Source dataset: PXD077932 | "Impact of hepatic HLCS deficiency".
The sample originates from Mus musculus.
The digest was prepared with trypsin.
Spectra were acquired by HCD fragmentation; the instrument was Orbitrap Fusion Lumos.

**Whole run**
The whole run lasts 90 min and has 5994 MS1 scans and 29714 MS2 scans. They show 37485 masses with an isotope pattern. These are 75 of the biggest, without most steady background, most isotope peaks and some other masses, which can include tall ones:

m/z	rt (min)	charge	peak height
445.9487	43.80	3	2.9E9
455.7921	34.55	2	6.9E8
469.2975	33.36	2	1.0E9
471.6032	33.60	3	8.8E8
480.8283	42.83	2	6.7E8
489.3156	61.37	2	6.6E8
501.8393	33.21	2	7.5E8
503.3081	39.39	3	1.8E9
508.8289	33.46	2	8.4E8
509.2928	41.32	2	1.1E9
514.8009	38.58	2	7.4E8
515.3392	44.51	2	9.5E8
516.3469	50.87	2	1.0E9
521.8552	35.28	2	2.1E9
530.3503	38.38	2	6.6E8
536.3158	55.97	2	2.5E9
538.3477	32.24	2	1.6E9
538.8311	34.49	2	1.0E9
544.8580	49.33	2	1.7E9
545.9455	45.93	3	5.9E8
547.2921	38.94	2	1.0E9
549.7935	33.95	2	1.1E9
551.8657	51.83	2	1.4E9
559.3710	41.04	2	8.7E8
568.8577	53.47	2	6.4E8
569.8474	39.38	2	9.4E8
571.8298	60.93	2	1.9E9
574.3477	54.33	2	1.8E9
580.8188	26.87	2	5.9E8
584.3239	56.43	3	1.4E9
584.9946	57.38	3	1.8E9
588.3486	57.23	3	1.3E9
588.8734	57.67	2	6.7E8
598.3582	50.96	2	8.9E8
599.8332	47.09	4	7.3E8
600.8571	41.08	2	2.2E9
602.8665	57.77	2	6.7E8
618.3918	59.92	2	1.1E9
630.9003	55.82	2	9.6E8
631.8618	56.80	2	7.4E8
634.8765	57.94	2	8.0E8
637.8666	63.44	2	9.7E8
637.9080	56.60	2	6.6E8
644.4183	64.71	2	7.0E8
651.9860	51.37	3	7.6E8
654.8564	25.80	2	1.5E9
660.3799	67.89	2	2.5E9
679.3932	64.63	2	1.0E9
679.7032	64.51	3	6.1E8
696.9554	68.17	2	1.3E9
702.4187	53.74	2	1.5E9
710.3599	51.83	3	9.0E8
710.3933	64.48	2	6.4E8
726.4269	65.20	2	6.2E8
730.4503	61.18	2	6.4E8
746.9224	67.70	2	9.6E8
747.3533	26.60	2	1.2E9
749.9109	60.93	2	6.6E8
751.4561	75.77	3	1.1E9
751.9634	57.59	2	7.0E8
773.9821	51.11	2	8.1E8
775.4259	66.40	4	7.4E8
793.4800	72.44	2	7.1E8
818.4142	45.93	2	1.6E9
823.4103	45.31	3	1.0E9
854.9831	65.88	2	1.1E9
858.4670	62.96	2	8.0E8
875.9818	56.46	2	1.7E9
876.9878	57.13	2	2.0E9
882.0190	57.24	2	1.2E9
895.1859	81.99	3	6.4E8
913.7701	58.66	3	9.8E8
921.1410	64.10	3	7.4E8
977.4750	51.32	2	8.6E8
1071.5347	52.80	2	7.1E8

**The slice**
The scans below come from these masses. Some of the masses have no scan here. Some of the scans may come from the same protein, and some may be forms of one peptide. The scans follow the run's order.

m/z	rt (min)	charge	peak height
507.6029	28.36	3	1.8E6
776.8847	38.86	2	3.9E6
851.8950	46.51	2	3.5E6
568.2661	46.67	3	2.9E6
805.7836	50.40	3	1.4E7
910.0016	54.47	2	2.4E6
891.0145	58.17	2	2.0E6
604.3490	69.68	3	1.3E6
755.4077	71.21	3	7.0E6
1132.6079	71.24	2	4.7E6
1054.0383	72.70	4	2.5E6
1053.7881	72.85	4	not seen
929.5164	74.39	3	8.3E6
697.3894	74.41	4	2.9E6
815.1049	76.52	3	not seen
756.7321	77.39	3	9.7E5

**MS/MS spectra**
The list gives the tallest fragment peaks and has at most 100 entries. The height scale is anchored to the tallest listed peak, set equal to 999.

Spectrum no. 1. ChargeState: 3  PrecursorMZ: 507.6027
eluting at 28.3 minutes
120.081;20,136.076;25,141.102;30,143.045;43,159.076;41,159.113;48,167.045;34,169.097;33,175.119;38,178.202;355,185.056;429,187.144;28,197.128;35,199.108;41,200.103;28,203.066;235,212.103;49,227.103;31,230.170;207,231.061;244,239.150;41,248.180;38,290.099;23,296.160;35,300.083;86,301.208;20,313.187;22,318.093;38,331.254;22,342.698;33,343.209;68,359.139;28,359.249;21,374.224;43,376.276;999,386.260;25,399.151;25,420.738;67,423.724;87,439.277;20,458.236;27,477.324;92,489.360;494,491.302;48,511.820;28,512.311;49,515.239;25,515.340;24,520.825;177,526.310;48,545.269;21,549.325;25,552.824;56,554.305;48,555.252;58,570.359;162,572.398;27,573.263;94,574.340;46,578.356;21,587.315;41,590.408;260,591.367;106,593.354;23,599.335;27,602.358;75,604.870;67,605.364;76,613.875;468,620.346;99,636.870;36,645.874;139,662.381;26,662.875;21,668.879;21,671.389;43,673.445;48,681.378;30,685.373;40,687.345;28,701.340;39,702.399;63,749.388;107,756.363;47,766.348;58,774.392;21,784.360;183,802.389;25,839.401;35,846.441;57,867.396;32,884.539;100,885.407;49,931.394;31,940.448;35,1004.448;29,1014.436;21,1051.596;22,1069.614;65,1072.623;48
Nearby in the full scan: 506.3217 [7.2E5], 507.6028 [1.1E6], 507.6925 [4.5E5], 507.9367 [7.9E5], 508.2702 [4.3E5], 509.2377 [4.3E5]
Peptide: DDSVRPNM(+15.99)TLK(+229.16)
Posterior probability: 99%
Protein: Intermembrane lipid transfer protein VPS13C (Vps13c, Q8BX70)
Peaks accounted for: 203.066 [a2]; 212.103 [internal PN]; 230.170 [intact tag]; 231.061 [b2]; 290.099 [a3]; 300.083 [b3-H2O]; 318.093 [b3]; 343.209 [internal SVR]; 359.139 [internal PNM(+15.99)]; 359.249 [y1-NH3]; 376.276 [y1]; 399.151 [b4-H2O]; 458.236 [internal DSVR]; 489.360 [y2]; 515.239 [internal RPNM(+15.99)]; 520.825 [y7-CH4SO++]; 545.269 [a5]; 552.824 [y7++]; 555.252 [b5-H2O]; 570.359 [y8-CH4SO++]; 572.398 [y3-H2O]; 573.263 [b5]; 590.408 [y3]; 593.354 [y8-H2O++]; 602.358 [y8++]; 613.875 [y9-CH4SO++]; 636.870 [y9-H2O++]; 645.874 [y9++]; 673.445 [y4-CH4SO]; 756.363 [a7]; 766.348 [b7-H2O]; 784.360 [b7]; 867.396 [b8-CH4SO]; 884.539 [y6-CH4SO]; 931.394 [b8]; 1014.436 [b9-H2O]

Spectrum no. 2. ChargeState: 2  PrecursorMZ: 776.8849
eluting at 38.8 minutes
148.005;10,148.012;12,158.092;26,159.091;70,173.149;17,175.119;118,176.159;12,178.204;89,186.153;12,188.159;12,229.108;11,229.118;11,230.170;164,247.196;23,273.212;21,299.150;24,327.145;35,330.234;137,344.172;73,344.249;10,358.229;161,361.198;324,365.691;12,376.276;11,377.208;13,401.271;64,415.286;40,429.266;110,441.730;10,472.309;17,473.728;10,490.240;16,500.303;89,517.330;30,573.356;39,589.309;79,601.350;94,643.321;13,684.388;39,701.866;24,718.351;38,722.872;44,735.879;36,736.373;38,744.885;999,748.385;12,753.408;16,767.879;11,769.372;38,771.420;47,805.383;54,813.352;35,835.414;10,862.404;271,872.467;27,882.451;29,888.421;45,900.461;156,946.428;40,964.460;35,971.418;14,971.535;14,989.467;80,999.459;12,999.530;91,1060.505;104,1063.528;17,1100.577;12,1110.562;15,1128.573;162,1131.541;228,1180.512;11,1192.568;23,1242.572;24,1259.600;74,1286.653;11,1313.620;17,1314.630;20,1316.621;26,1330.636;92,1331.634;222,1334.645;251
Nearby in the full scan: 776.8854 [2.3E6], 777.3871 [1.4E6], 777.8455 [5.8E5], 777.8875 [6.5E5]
Peptide: (+229.16)-QAATM(+15.99)SEVEWR
Posterior probability: 99%
Protein: Signal recognition particle subunit SRP68 (Srp68, Q8BMA6)
Peaks accounted for: 158.092 [y1-NH3]; 159.091 [imm W]; 175.119 [y1]; 230.170 [intact tag]; 330.234 [a1]; 344.172 [y2-NH3]; 358.229 [b1]; 361.198 [y2]; 401.271 [a2]; 429.266 [b2]; 472.309 [a3]; 490.240 [y3]; 500.303 [b3]; 573.356 [a4]; 589.309 [y4]; 601.350 [b4]; 684.388 [b5-CH4SO]; 718.351 [y5]; 744.885 [p-CH4SO++]; 748.385 [b5]; 767.879 [p-H2O++]; 771.420 [b6-CH4SO]; 805.383 [y6]; 835.414 [b6]; 888.421 [y7-CH4SO]; 900.461 [b7-CH4SO]; 964.460 [b7]; 989.467 [y8-CH4SO]; 999.530 [b8-CH4SO]; 1060.505 [y9-CH4SO]; 1063.528 [b8]; 1128.573 [b9-CH4SO]; 1131.541 [y10-CH4SO]; 1192.568 [b9]

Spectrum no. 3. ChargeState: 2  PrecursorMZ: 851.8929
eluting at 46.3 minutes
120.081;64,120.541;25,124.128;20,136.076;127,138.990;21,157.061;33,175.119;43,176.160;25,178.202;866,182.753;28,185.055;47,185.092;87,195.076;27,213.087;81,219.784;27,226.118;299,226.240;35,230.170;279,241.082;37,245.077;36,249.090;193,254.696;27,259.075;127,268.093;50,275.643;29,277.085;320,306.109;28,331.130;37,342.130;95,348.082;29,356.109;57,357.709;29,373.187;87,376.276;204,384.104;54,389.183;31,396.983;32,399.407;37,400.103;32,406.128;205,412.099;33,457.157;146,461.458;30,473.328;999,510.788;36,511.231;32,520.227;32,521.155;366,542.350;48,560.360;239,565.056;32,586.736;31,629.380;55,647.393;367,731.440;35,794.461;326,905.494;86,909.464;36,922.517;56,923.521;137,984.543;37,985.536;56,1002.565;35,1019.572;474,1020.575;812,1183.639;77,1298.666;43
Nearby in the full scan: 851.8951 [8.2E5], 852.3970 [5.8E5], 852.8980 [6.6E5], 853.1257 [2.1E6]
Peptide: M(+15.99)EEDYPQFSSPK(+229.16)
Posterior probability: 99%
Protein: Alpha-2-antiplasmin (Serpinf2, Q61247)
Peaks accounted for: 120.081 [imm F]; 136.076 [imm Y]; 185.092 [internal SP]; 213.087 [b2-CH4SO]; 226.118 [internal PQ]; 230.170 [intact tag]; 245.077 [internal ED]; 249.090 [a2]; 259.075 [b2-H2O]; 277.085 [b2]; 342.130 [b3-CH4SO]; 373.187 [internal PQF]; 376.276 [y1]; 389.183 [internal YPQ]; 406.128 [b3]; 457.157 [b4-CH4SO]; 473.328 [y2]; 521.155 [b4]; 542.350 [y3-H2O]; 560.360 [y3]; 629.380 [y4-H2O]; 647.393 [y4]; 794.461 [y5]; 905.494 [y6-NH3]; 922.517 [y6]; 1019.572 [y7]

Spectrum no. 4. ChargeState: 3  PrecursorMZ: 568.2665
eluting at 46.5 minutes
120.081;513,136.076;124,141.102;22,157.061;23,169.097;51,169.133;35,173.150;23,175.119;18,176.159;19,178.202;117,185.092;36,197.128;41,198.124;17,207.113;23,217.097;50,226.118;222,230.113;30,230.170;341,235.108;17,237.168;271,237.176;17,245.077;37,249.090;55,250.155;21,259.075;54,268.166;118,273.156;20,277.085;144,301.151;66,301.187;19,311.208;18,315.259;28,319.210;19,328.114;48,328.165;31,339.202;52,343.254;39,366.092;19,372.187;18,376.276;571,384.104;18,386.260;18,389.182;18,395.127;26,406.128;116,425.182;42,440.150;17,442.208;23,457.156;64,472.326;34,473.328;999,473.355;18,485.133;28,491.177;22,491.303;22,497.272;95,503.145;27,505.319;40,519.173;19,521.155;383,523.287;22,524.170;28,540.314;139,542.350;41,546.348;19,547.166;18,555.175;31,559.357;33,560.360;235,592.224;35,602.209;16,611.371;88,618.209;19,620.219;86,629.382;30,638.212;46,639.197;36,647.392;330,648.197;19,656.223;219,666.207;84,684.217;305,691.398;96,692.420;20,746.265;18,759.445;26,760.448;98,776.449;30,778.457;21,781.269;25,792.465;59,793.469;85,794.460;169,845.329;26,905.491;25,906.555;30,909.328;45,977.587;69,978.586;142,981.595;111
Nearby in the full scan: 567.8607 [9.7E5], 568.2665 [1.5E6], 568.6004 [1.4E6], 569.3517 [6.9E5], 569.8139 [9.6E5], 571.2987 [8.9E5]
The same neutral mass as scan 3, in a different charge state and at about the same time. Shared peaks include that scan's b2, b3, b4, y1, y2, y3, y4 and y5.
Peptide: M(+15.99)EEDYPQFSSPK(+229.16)
Posterior probability: 99%
Protein: Alpha-2-antiplasmin (Serpinf2, Q61247)
Peaks accounted for: 120.081 [imm F]; 136.076 [imm Y]; 185.092 [internal SP]; 198.124 [internal PQ-CO]; 207.113 [internal FS-CO]; 217.097 [internal FS-H2O]; 226.118 [internal PQ]; 230.170 [intact tag]; 235.108 [internal FS]; 237.168 [y2++]; 245.077 [internal ED]; 249.090 [a2]; 259.075 [b2-H2O]; 277.085 [b2]; 376.276 [y1]; 389.182 [internal YPQ]; 406.128 [b3]; 457.156 [b4-CH4SO]; 473.328 [y2]; 503.145 [b4-H2O]; 521.155 [b4]; 542.350 [y3-H2O]; 560.360 [y3]; 620.219 [b5-CH4SO]; 629.382 [y4-H2O]; 647.392 [y4]; 656.223 [a5]; 666.207 [b5-H2O]; 684.217 [b5]; 776.449 [y5-H2O]; 781.269 [b6]; 794.460 [y5]; 845.329 [b7-CH4SO]; 905.491 [y6-NH3]; 909.328 [b7]

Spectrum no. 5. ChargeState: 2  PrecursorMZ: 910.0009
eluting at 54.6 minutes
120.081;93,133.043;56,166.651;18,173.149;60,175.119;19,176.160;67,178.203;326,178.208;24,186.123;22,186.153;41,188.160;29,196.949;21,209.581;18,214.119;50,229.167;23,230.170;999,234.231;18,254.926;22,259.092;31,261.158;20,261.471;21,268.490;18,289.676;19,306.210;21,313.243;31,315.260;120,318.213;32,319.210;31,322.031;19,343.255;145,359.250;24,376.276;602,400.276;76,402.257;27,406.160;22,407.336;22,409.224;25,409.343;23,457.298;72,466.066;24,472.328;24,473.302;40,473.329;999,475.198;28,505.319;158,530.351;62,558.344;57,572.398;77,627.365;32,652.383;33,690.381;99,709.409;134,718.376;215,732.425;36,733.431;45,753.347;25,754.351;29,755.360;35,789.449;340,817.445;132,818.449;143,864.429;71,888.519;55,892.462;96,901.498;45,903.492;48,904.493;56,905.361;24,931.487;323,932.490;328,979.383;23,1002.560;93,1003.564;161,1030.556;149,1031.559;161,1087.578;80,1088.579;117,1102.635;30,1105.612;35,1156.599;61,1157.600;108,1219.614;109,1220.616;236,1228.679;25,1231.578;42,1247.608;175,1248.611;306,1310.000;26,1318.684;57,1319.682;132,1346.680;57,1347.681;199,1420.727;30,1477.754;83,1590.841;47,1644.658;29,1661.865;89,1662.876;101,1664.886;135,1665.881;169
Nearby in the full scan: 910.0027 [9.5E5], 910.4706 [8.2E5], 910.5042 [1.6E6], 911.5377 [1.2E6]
Peptide: (+229.16)-LGGTC(+57.02)VNVGC(+57.02)VPK(+229.16)
Posterior probability: 99%
Protein: Glutathione reductase, mitochondrial (Gsr, P47791)
Peaks accounted for: 133.043 [imm C(cam)]; 230.170 [intact tag]; 315.260 [a1]; 343.255 [b1]; 359.250 [y1-NH3]; 376.276 [y1]; 400.276 [b2]; 457.298 [b3]; 473.329 [y2]; 475.198 [internal TC(+57.02)VN]; 530.351 [a4]; 558.344 [b4]; 572.398 [y3]; 690.381 [a5]; 718.376 [b5]; 732.425 [y4]; 789.449 [y5]; 817.445 [b6]; 888.519 [y6]; 901.498 [p-NH3++]; 903.492 [a7]; 931.487 [b7]; 932.490 [b7 iso1]; 1002.560 [y7]; 1030.556 [b8]; 1031.559 [b8 iso1]; 1087.578 [b9]; 1219.614 [a10]; 1247.608 [b10]; 1318.684 [a11]; 1346.680 [b11]

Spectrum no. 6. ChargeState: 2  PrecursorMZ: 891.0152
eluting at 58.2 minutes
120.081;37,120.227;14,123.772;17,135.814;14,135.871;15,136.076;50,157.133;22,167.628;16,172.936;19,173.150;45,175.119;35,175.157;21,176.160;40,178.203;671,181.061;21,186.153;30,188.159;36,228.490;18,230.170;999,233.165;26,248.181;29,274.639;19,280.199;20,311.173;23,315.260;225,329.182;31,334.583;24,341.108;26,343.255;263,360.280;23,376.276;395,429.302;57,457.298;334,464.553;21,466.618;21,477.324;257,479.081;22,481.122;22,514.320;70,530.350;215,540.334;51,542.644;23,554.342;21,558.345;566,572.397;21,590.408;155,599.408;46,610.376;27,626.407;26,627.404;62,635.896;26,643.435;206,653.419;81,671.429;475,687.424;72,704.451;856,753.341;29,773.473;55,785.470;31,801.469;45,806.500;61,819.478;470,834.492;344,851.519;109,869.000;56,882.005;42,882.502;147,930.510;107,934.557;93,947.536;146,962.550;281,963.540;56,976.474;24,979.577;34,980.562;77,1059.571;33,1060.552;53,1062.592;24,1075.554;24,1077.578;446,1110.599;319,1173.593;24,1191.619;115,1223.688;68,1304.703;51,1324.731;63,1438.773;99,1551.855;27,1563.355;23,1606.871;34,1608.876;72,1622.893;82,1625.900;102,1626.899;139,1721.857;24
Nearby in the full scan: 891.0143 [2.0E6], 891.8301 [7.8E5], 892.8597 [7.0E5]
Peptide: (+229.16)-LNTIYQN(+0.98)NLTK(+229.16)
Posterior probability: 99%
Protein: Glutathione reductase, mitochondrial (Gsr, P47791)
Peaks accounted for: 136.076 [imm Y]; 230.170 [intact tag]; 311.173 [internal NTI-H2O]; 315.260 [a1]; 329.182 [internal NTI]; 343.255 [b1]; 376.276 [y1]; 429.302 [a2]; 457.298 [b2]; 477.324 [y2]; 530.350 [a3]; 540.334 [b3-H2O]; 558.345 [b3]; 572.397 [y3-H2O]; 590.408 [y3]; 643.435 [a4]; 653.419 [b4-H2O]; 671.429 [b4]; 687.424 [y4-NH3]; 704.451 [y4]; 801.469 [y5-H2O]; 806.500 [a5]; 819.478 [y5]; 834.492 [b5]; 882.005 [p-H2O++]; 882.502 [p-NH3++]; 930.510 [y6-NH3]; 934.557 [a6]; 947.536 [y6]; 962.550 [b6]; 1059.571 [b7-H2O]; 1060.552 [b7-NH3]; 1077.578 [b7]; 1110.599 [y7]; 1191.619 [b8]; 1223.688 [y8]; 1304.703 [b9]; 1324.731 [y9]; 1438.773 [y10]

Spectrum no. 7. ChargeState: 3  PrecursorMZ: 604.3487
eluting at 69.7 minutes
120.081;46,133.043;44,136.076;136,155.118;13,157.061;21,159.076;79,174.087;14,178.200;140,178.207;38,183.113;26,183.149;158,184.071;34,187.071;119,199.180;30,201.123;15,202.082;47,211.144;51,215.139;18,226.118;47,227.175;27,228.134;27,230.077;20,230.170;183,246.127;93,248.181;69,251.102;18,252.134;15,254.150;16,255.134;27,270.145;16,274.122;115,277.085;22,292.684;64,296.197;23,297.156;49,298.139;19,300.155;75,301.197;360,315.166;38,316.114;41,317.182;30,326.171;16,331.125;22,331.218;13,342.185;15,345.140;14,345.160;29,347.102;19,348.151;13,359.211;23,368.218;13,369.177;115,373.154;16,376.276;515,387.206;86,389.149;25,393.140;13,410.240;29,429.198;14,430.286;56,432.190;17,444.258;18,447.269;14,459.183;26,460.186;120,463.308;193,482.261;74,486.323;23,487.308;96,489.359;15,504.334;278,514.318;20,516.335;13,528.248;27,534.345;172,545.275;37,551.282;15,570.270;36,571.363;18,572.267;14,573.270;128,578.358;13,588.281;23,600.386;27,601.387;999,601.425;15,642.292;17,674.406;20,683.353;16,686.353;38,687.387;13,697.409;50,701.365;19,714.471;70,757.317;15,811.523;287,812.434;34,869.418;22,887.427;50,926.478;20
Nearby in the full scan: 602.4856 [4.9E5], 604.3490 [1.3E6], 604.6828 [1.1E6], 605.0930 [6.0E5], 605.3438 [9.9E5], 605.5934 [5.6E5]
Peptide: DALC(+57.02)LINSIPLPQK(+229.16)
Posterior probability: 99%
Protein: Intermembrane lipid transfer protein VPS13C (Vps13c, Q8BX70)
Peaks accounted for: 133.043 [imm C(cam)]; 159.076 [a2]; 174.087 [internal NS-CO]; 183.113 [internal SI-H2O]; 183.149 [internal IP-CO]; 184.071 [internal NS-H2O]; 187.071 [b2]; 199.180 [internal LI-CO]; 201.123 [internal SI]; 202.082 [internal NS]; 211.144 [internal IP]; 226.118 [internal PQ]; 227.175 [internal LI]; 228.134 [internal IN]; 230.170 [intact tag]; 246.127 [internal LC(+57.02)-CO]; 274.122 [internal LC(+57.02)]; 292.684 [y3-NH3++]; 297.156 [internal INS-H2O]; 300.155 [b3]; 301.197 [y3++]; 315.166 [internal INS]; 345.160 [internal ALC(+57.02)]; 376.276 [y1]; 387.206 [internal LC(+57.02)L]; 432.190 [a4]; 460.186 [b4]; 486.323 [y2-H2O]; 487.308 [y2-NH3]; 504.334 [y2]; 545.275 [a5]; 573.270 [b5]; 601.387 [y3]; 686.353 [b6]; 714.471 [y4]; 811.523 [y5]; 869.418 [b8-H2O]; 887.427 [b8]

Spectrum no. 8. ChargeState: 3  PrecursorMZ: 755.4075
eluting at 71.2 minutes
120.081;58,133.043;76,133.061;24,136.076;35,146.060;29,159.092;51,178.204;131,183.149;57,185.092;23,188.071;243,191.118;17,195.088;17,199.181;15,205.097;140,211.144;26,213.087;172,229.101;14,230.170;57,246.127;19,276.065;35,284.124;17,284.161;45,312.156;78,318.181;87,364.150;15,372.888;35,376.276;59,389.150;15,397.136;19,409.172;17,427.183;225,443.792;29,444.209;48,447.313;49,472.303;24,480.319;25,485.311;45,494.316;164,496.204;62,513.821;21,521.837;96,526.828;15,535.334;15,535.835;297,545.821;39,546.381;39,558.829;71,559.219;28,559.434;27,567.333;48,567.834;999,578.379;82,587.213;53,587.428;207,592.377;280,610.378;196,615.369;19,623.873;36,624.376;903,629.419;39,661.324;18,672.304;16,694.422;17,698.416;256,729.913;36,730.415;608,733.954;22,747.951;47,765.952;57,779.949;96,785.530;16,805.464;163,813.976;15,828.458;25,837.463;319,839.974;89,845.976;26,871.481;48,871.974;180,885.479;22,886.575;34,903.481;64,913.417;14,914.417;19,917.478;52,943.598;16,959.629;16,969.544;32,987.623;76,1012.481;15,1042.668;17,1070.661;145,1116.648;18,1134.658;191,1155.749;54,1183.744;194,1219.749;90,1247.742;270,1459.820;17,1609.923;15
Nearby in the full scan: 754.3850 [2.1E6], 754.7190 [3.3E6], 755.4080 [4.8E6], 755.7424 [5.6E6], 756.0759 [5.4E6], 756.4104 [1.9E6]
Peptide: (+229.16)-K(+229.16)PTTTM(+15.99)IPDVDC(+57.02)LLW
Posterior probability: 99%
Protein: Glutathione reductase, mitochondrial (Gsr, P47791)
Peaks accounted for: 133.043 [imm C(cam)]; 159.092 [imm W]; 183.149 [internal IP-CO]; 185.092 [internal PD-CO]; 205.097 [y1]; 211.144 [internal IP]; 213.087 [internal PD]; 230.170 [intact tag]; 276.065 [internal DC(+57.02)]; 312.156 [internal PDV]; 318.181 [y2]; 389.150 [internal DC(+57.02)L]; 427.183 [internal PDVD]; 443.792 [b4++]; 485.311 [b5-H2O++]; 494.316 [b5++]; 558.829 [b6-H2O++]; 559.434 [a1]; 567.834 [b6++]; 587.213 [internal PDVDC(+57.02)]; 587.428 [b1]; 615.369 [b7-H2O++]; 624.376 [b7++]; 661.324 [internal PTTTM(+15.99)I]; 730.415 [b9++]; 779.949 [b10++]; 785.530 [b3]; 828.458 [b11-H2O++]; 837.463 [b11++]; 886.575 [b4]; 917.478 [b12++]; 959.629 [a5]; 987.623 [b5]; 1070.661 [b6-CH4SO]; 1116.648 [b6-H2O]; 1134.658 [b6]; 1183.744 [b7-CH4SO]; 1219.749 [a7]; 1247.742 [b7]; 1459.820 [b9]; 1609.923 [b11-CH4SO]

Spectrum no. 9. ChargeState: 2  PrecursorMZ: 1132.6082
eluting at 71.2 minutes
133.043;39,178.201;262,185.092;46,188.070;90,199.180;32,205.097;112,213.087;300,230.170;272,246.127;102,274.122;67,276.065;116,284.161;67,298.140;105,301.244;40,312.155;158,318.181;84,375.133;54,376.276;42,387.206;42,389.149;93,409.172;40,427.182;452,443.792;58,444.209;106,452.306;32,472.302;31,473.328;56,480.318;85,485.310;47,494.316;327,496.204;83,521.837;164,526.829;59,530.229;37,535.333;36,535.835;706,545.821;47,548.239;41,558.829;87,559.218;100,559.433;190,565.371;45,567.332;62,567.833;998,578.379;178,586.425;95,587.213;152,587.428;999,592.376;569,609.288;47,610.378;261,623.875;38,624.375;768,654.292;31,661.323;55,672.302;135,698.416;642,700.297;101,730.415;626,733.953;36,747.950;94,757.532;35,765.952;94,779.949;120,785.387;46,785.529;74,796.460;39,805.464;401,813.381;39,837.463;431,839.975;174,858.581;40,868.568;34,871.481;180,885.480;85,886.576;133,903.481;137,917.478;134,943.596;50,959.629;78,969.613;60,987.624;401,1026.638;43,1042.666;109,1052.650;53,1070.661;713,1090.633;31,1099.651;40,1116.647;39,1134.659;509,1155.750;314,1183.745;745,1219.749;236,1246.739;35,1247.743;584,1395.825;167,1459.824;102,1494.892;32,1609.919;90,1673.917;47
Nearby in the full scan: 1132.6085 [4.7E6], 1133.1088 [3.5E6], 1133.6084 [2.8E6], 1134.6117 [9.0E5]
Same neutral mass as scan 8, at another charge and at about the same time. Recurring here: that scan's b7++, b9, b9++, b10++, b11++, b12++, y1 and y2.
Peptide: (+229.16)-K(+229.16)PTTTM(+15.99)IPDVDC(+57.02)LLW
Posterior probability: 99%
Protein: Glutathione reductase, mitochondrial (Gsr, P47791)
Peaks accounted for: 133.043 [imm C(cam)]; 205.097 [y1]; 230.170 [intact tag]; 312.155 [internal PDV]; 318.181 [y2]; 375.133 [internal VDC(+57.02)]; 387.206 [internal C(+57.02)LL]; 389.149 [internal DC(+57.02)L]; 427.182 [internal PDVD]; 548.239 [internal PTTTM(+15.99)]; 559.433 [a1]; 587.213 [internal PDVDC(+57.02)]; 587.428 [b1]; 624.375 [b7++]; 661.323 [internal PTTTM(+15.99)I]; 700.297 [internal PDVDC(+57.02)L]; 730.415 [b9++]; 757.532 [a3]; 779.949 [b10++]; 785.529 [b3]; 837.463 [b11++]; 858.581 [a4]; 868.568 [b4-H2O]; 886.576 [b4]; 917.478 [b12++]; 959.629 [a5]; 969.613 [b5-H2O]; 987.624 [b5]; 1070.661 [b6-CH4SO]; 1116.647 [b6-H2O]; 1134.659 [b6]; 1183.745 [b7-CH4SO]; 1219.749 [a7]; 1247.743 [b7]; 1395.825 [b9-CH4SO]; 1459.824 [b9]; 1494.892 [b10-CH4SO]; 1609.919 [b11-CH4SO]; 1673.917 [b11]

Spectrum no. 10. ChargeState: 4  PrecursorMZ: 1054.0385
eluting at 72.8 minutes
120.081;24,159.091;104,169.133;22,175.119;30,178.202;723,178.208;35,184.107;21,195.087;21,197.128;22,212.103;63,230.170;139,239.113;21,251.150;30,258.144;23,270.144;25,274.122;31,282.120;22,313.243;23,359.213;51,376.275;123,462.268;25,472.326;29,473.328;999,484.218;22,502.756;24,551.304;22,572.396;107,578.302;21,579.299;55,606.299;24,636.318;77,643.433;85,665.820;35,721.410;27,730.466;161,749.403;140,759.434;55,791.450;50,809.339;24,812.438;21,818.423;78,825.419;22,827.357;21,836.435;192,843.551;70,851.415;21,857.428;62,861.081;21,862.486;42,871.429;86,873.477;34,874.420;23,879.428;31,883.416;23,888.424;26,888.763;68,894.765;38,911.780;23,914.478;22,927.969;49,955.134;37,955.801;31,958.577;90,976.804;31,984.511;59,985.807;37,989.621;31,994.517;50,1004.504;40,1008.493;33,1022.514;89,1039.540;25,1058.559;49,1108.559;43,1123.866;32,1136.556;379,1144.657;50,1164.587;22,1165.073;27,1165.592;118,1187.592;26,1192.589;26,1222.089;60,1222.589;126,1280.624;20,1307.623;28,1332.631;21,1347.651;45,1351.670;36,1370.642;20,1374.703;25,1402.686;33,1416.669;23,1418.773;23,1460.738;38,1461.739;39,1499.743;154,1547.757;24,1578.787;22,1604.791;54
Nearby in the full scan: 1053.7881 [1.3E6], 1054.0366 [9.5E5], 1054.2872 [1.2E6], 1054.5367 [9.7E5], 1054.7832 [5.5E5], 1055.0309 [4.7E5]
Peptide: (+229.16)-EGYGLSWNPNLSGHLLSASDDHTIC(+57.02)LWDISAVPK(+229.16) selected as M+2
Posterior probability: 99%
Protein: Histone-binding protein RBBP4 (Rbbp4, Q60972)
Peaks accounted for: 159.091 [imm W]; 169.133 [internal VP-CO]; 184.107 [internal NP-CO]; 195.087 [internal GH]; 197.128 [internal VP]; 212.103 [internal NP]; 230.170 [intact tag]; 239.113 [internal HT]; 251.150 [internal HL]; 258.144 [internal GLS]; 274.122 [internal IC(+57.02)]; 282.120 [internal SGH]; 359.213 [b1]; 376.275 [y1]; 473.328 [y2]; 551.304 [a3]; 572.396 [y3]; 579.299 [b3]; 606.299 [internal PNLSGH]; 636.318 [b4]; 643.433 [y4]; 721.410 [a5]; 730.466 [y5]; 749.403 [b5]; 818.423 [b6-H2O]; 836.435 [b6]; 843.551 [y6]; 871.429 [b14++]; 927.969 [b15++]; 958.577 [y7]; 984.511 [b16++]; 994.517 [a7]; 1004.504 [b7-H2O]; 1022.514 [b7]; 1108.559 [a8]; 1136.556 [b8]; 1144.657 [y8]; 1222.089 [b21++]; 1222.589 [b21++ iso1]; 1332.631 [b23-NH3++]; 1347.651 [b10]; 1460.738 [b11]; 1461.739 [b11 iso1]; 1547.757 [b12]; 1604.791 [b13]

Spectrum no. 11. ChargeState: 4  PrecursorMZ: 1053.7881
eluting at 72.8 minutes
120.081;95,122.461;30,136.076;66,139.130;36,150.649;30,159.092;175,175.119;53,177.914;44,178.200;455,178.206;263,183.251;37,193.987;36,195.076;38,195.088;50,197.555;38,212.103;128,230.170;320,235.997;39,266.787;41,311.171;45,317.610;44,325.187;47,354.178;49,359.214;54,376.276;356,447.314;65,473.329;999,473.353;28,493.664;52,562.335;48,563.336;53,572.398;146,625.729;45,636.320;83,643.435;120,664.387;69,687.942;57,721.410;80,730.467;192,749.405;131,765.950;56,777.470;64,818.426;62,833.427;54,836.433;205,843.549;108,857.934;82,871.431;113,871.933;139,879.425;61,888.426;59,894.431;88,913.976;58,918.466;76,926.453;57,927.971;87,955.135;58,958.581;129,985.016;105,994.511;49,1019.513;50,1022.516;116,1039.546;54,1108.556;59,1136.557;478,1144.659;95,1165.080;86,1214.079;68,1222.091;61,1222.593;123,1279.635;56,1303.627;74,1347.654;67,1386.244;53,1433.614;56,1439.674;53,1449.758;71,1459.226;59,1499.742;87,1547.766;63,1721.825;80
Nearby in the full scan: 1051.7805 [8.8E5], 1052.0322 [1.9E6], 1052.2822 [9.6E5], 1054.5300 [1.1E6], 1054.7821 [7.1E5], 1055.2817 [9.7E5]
Peptide: (+229.16)-EGYGLSWNPNLSGHLLSASDDHTIC(+57.02)LWDISAVPK(+229.16) selected as M+1
Posterior probability: 99%
Protein: Histone-binding protein RBBP4 (Rbbp4, Q60972)
Peaks accounted for: 136.076 [imm Y]; 159.092 [imm W]; 195.088 [internal GH]; 212.103 [internal NP]; 230.170 [intact tag]; 325.187 [internal PNL]; 359.214 [b1]; 376.276 [y1]; 473.329 [y2]; 572.398 [y3]; 636.320 [b4]; 643.435 [y4]; 721.410 [a5]; 730.467 [y5]; 749.405 [b5]; 818.426 [b6-H2O]; 836.433 [b6]; 843.549 [y6]; 871.431 [b14++]; 871.933 [b14++ iso1]; 894.431 [b23+++]; 927.971 [b15++]; 958.581 [y7]; 1019.513 [b17-NH3++]; 1022.516 [b7]; 1136.557 [b8]; 1144.659 [y8]; 1222.091 [b21++]; 1222.593 [b21++ iso1]; 1347.654 [b10]; 1547.766 [b12]

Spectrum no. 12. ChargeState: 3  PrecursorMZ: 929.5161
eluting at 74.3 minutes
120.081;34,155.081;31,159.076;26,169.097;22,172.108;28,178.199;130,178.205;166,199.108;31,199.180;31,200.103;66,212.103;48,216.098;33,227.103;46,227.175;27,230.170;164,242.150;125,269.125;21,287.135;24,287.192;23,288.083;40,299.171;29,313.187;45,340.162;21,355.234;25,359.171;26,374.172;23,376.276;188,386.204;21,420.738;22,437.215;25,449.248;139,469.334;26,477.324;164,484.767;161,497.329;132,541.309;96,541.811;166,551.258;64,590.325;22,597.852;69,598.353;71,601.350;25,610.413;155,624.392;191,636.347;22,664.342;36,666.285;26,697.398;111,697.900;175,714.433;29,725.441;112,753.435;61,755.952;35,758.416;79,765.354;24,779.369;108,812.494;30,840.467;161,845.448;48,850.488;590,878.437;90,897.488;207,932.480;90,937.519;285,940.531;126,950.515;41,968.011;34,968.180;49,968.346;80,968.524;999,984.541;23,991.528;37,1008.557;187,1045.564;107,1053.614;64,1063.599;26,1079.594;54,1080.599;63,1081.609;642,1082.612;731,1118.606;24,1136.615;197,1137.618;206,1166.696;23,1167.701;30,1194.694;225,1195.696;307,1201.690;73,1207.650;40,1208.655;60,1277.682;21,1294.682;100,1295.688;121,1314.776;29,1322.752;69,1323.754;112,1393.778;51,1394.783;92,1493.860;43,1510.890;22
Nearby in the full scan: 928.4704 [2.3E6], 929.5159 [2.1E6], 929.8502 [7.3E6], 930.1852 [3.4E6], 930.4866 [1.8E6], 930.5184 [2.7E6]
Peptide: (+229.16)-GPLLDDGALLQAVSAGAASPEFTK(+229.16)
Posterior probability: 99%
Protein: Protein FAM98A (Fam98a, Q3TJZ6)
Peaks accounted for: 120.081 [imm F]; 159.076 [internal SA]; 172.108 [internal QA-CO]; 199.108 [internal PE-CO]; 199.180 [internal LL-CO]; 200.103 [internal QA]; 216.098 [internal SAG]; 227.103 [internal PE]; 227.175 [internal LL]; 230.170 [intact tag]; 242.150 [internal LQ]; 287.135 [internal SAGA]; 287.192 [b1]; 288.083 [internal DDG]; 299.171 [internal QAV]; 313.187 [internal LQA]; 355.234 [internal LLQ]; 374.172 [internal PEF]; 376.276 [y1]; 386.204 [internal QAVS]; 469.334 [a3]; 477.324 [y2]; 497.329 [b3]; 610.413 [b4]; 624.392 [y3]; 725.441 [b5]; 753.435 [y4]; 840.467 [b6]; 850.488 [y5]; 897.488 [b7]; 937.519 [y6]; 940.531 [a8]; 950.515 [b8-H2O]; 968.524 [b8]; 991.528 [y7-NH3]; 1008.557 [y7]; 1053.614 [a9]; 1063.599 [b9-H2O]; 1079.594 [y8]; 1080.599 [y8 iso1]; 1081.609 [b9]; 1082.612 [b9 iso1]; 1118.606 [y9-H2O]; 1136.615 [y9]; 1137.618 [y9 iso1]; 1166.696 [a10]; 1167.701 [a10 iso1]; 1194.694 [b10]; 1195.696 [b10 iso1]; 1207.650 [y10]; 1294.682 [y11]; 1295.688 [y11 iso1]; 1322.752 [b11]; 1393.778 [b12]

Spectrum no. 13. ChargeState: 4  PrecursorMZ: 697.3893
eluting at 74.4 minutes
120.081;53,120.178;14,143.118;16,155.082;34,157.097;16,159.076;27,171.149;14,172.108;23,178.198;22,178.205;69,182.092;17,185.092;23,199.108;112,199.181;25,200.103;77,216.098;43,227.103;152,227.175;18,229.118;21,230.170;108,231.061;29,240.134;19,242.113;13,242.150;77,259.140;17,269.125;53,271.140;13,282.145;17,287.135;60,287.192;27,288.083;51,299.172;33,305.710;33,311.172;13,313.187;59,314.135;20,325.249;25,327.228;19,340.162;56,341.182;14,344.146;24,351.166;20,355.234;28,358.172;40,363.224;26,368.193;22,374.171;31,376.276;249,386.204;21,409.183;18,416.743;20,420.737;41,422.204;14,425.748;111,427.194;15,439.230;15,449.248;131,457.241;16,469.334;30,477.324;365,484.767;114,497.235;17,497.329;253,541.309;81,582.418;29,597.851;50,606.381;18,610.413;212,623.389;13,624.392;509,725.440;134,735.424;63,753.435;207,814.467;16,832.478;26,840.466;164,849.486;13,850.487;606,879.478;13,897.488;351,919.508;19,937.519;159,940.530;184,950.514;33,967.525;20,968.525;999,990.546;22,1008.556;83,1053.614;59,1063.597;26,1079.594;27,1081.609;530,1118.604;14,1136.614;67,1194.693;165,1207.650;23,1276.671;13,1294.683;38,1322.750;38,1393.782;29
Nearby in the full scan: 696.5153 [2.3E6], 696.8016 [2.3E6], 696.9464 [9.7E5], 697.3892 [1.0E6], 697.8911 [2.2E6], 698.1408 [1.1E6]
Same neutral mass as scan 12, at another charge and at about the same time. Recurring here: that scan's y4, y5, y6, y7, y8, y9, y10 and y11.
Peptide: (+229.16)-GPLLDDGALLQAVSAGAASPEFTK(+229.16)
Posterior probability: 99%
Protein: Protein FAM98A (Fam98a, Q3TJZ6)
Peaks accounted for: 120.081 [imm F]; 157.097 [internal SP-CO]; 159.076 [internal SA]; 172.108 [internal QA-CO]; 185.092 [internal SP]; 199.108 [internal PE-CO]; 199.181 [internal LL-CO]; 200.103 [internal QA]; 216.098 [internal SAG]; 227.103 [internal PE]; 227.175 [internal LL]; 229.118 [internal LD]; 230.170 [intact tag]; 231.061 [internal DD]; 242.150 [internal LQ]; 271.140 [internal AGAA]; 287.135 [internal SAGA]; 287.192 [b1]; 288.083 [internal DDG]; 299.172 [internal QAV]; 313.187 [internal LQA]; 314.135 [internal SPE]; 344.146 [internal LDD]; 355.234 [internal LLQ]; 374.171 [internal PEF]; 376.276 [y1]; 386.204 [internal QAVS]; 416.743 [y5-H2O++]; 425.748 [y5++]; 469.334 [a3]; 477.324 [y2]; 497.329 [b3]; 582.418 [a4]; 606.381 [y3-H2O]; 610.413 [b4]; 624.392 [y3]; 725.440 [b5]; 735.424 [y4-H2O]; 753.435 [y4]; 832.478 [y5-H2O]; 840.466 [b6]; 850.487 [y5]; 879.478 [b7-H2O]; 897.488 [b7]; 919.508 [y6-H2O]; 937.519 [y6]; 940.530 [a8]; 950.514 [b8-H2O]; 968.525 [b8]; 990.546 [y7-H2O]; 1008.556 [y7]; 1053.614 [a9]; 1063.597 [b9-H2O]; 1079.594 [y8]; 1081.609 [b9]; 1118.604 [y9-H2O]; 1136.614 [y9]; 1194.693 [b10]; 1207.650 [y10]; 1276.671 [y11-H2O]; 1294.683 [y11]; 1322.750 [b11]; 1393.782 [b12]

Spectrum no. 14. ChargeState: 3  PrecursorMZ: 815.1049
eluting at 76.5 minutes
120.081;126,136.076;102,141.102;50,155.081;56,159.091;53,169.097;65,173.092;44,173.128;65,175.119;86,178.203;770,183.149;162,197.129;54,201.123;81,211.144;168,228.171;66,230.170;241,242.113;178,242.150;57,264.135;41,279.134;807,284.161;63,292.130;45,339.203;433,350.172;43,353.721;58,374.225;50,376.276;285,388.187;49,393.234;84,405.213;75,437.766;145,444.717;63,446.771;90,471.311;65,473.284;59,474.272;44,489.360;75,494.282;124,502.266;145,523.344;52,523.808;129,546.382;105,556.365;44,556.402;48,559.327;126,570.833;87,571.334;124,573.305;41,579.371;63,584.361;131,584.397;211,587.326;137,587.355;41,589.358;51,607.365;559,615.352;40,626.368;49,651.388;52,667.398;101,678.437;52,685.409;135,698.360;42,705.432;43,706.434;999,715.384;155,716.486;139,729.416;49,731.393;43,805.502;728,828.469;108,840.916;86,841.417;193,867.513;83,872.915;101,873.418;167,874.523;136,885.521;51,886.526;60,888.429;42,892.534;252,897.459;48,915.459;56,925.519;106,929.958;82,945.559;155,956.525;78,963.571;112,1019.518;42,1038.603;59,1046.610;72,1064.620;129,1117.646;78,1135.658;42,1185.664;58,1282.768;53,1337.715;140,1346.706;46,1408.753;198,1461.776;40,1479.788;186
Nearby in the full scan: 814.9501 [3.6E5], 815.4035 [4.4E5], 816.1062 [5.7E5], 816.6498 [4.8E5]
Peptide: (+229.16)-YTIVVSATASDAAPLQYLAPY
Posterior probability: 99%
Protein: ATP synthase F(1) complex subunit alpha, mitochondrial (Atp5f1a, Q03265)
Peaks accounted for: 136.076 [imm Y]; 230.170 [intact tag]; 279.134 [y2]; 339.203 [internal PLQ]; 350.172 [y3]; 393.234 [b1]; 405.213 [internal LQY]; 494.282 [b2]; 502.266 [internal PLQY]; 579.371 [a3]; 589.358 [b3-H2O]; 607.365 [b3]; 615.352 [internal PLQYL]; 678.437 [a4]; 706.434 [b4]; 805.502 [b5]; 874.523 [b6-H2O]; 892.534 [b6]; 945.559 [b7-H2O]; 963.571 [b7]; 1046.610 [b8-H2O]; 1064.620 [b8]; 1117.646 [b9-H2O]; 1135.658 [b9]; 1337.715 [b11]; 1408.753 [b12]; 1461.776 [b13-H2O]; 1479.788 [b13]

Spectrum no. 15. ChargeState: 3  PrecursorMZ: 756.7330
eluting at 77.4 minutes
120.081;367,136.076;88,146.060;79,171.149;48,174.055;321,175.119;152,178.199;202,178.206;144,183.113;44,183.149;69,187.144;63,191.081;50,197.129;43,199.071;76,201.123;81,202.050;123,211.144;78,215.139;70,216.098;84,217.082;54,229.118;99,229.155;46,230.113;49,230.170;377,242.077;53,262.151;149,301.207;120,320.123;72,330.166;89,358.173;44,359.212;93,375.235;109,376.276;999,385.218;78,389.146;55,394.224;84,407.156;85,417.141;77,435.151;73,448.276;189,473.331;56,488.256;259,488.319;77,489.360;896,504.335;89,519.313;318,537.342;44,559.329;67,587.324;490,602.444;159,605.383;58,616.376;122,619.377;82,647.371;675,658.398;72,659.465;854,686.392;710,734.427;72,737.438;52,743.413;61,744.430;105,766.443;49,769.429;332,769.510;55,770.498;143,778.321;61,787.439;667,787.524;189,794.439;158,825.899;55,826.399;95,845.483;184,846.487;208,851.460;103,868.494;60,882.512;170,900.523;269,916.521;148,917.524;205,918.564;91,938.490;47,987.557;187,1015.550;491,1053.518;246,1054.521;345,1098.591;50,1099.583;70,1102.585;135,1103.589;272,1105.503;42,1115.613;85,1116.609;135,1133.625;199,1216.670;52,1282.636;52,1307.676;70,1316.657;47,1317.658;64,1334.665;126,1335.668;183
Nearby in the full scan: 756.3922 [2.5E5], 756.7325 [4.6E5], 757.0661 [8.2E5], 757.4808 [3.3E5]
Peptide: (+229.16)-AFAQFGSDLDAATQQLLSR
Posterior probability: 99%
Protein: ATP synthase F(1) complex subunit alpha, mitochondrial (Atp5f1a, Q03265)
Peaks accounted for: 120.081 [imm F]; 175.119 [y1]; 230.170 [intact tag]; 262.151 [y2]; 301.207 [b1]; 358.173 [internal TQQ]; 375.235 [y3]; 407.156 [internal FGSD]; 448.276 [b2]; 488.319 [y4]; 519.313 [b3]; 616.376 [y5]; 619.377 [a4]; 647.371 [b4]; 744.430 [y6]; 766.443 [a5]; 794.439 [b5]; 845.483 [y7]; 851.460 [b6]; 916.521 [y8]; 938.490 [b7]; 987.557 [y9]; 1053.518 [b8]; 1102.585 [y10]; 1334.665 [b11-H2O]; 1335.668 [b11-H2O iso1]

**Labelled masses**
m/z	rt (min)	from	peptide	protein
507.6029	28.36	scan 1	DDSVRPNM(+15.99)TLK(+229.16)	Vps13c
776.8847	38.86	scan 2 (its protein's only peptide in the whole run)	(+229.16)-QAATM(+15.99)SEVEWR	Srp68 (rests on one peptide)
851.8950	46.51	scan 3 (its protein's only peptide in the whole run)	M(+15.99)EEDYPQFSSPK(+229.16)	Serpinf2 (rests on one peptide)
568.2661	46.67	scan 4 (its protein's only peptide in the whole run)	M(+15.99)EEDYPQFSSPK(+229.16)	Serpinf2 (rests on one peptide)
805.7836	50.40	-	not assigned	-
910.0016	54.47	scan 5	(+229.16)-LGGTC(+57.02)VNVGC(+57.02)VPK(+229.16)	Gsr
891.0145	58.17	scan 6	(+229.16)-LNTIYQN(+0.98)NLTK(+229.16)	Gsr
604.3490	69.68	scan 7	DALC(+57.02)LINSIPLPQK(+229.16)	Vps13c
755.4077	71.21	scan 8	(+229.16)-K(+229.16)PTTTM(+15.99)IPDVDC(+57.02)LLW	Gsr
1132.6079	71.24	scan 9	(+229.16)-K(+229.16)PTTTM(+15.99)IPDVDC(+57.02)LLW	Gsr
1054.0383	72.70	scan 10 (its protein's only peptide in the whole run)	(+229.16)-EGYGLSWNPNLSGHLLSASDDHTIC(+57.02)LWDISAVPK(+229.16) selected as M+2	Rbbp4 (rests on one peptide)
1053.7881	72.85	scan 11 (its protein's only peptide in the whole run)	(+229.16)-EGYGLSWNPNLSGHLLSASDDHTIC(+57.02)LWDISAVPK(+229.16) selected as M+1	Rbbp4 (rests on one peptide)
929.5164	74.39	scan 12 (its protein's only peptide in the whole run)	(+229.16)-GPLLDDGALLQAVSAGAASPEFTK(+229.16)	Fam98a (rests on one peptide)
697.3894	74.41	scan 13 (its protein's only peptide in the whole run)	(+229.16)-GPLLDDGALLQAVSAGAASPEFTK(+229.16)	Fam98a (rests on one peptide)
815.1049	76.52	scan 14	(+229.16)-YTIVVSATASDAAPLQYLAPY	Atp5f1a
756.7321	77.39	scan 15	(+229.16)-AFAQFGSDLDAATQQLLSR	Atp5f1a

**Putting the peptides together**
- Scans 1 and 7: 2 peptides of Intermembrane lipid transfer protein VPS13C (Vps13c, Q8BX70). These scans cover residues 823-836 and 2091-2101 of its 3748 residues.
- Scans 5, 6, 8 and 9: 3 peptides of Glutathione reductase, mitochondrial (Gsr, P47791). These scans cover residues 76-88, 132-142 and 295-309 of its 500 residues.
- Scans 14 and 15: 2 peptides of ATP synthase F(1) complex subunit alpha, mitochondrial (Atp5f1a, Q03265). These scans cover residues 271-291 and 445-463 of its 553 residues.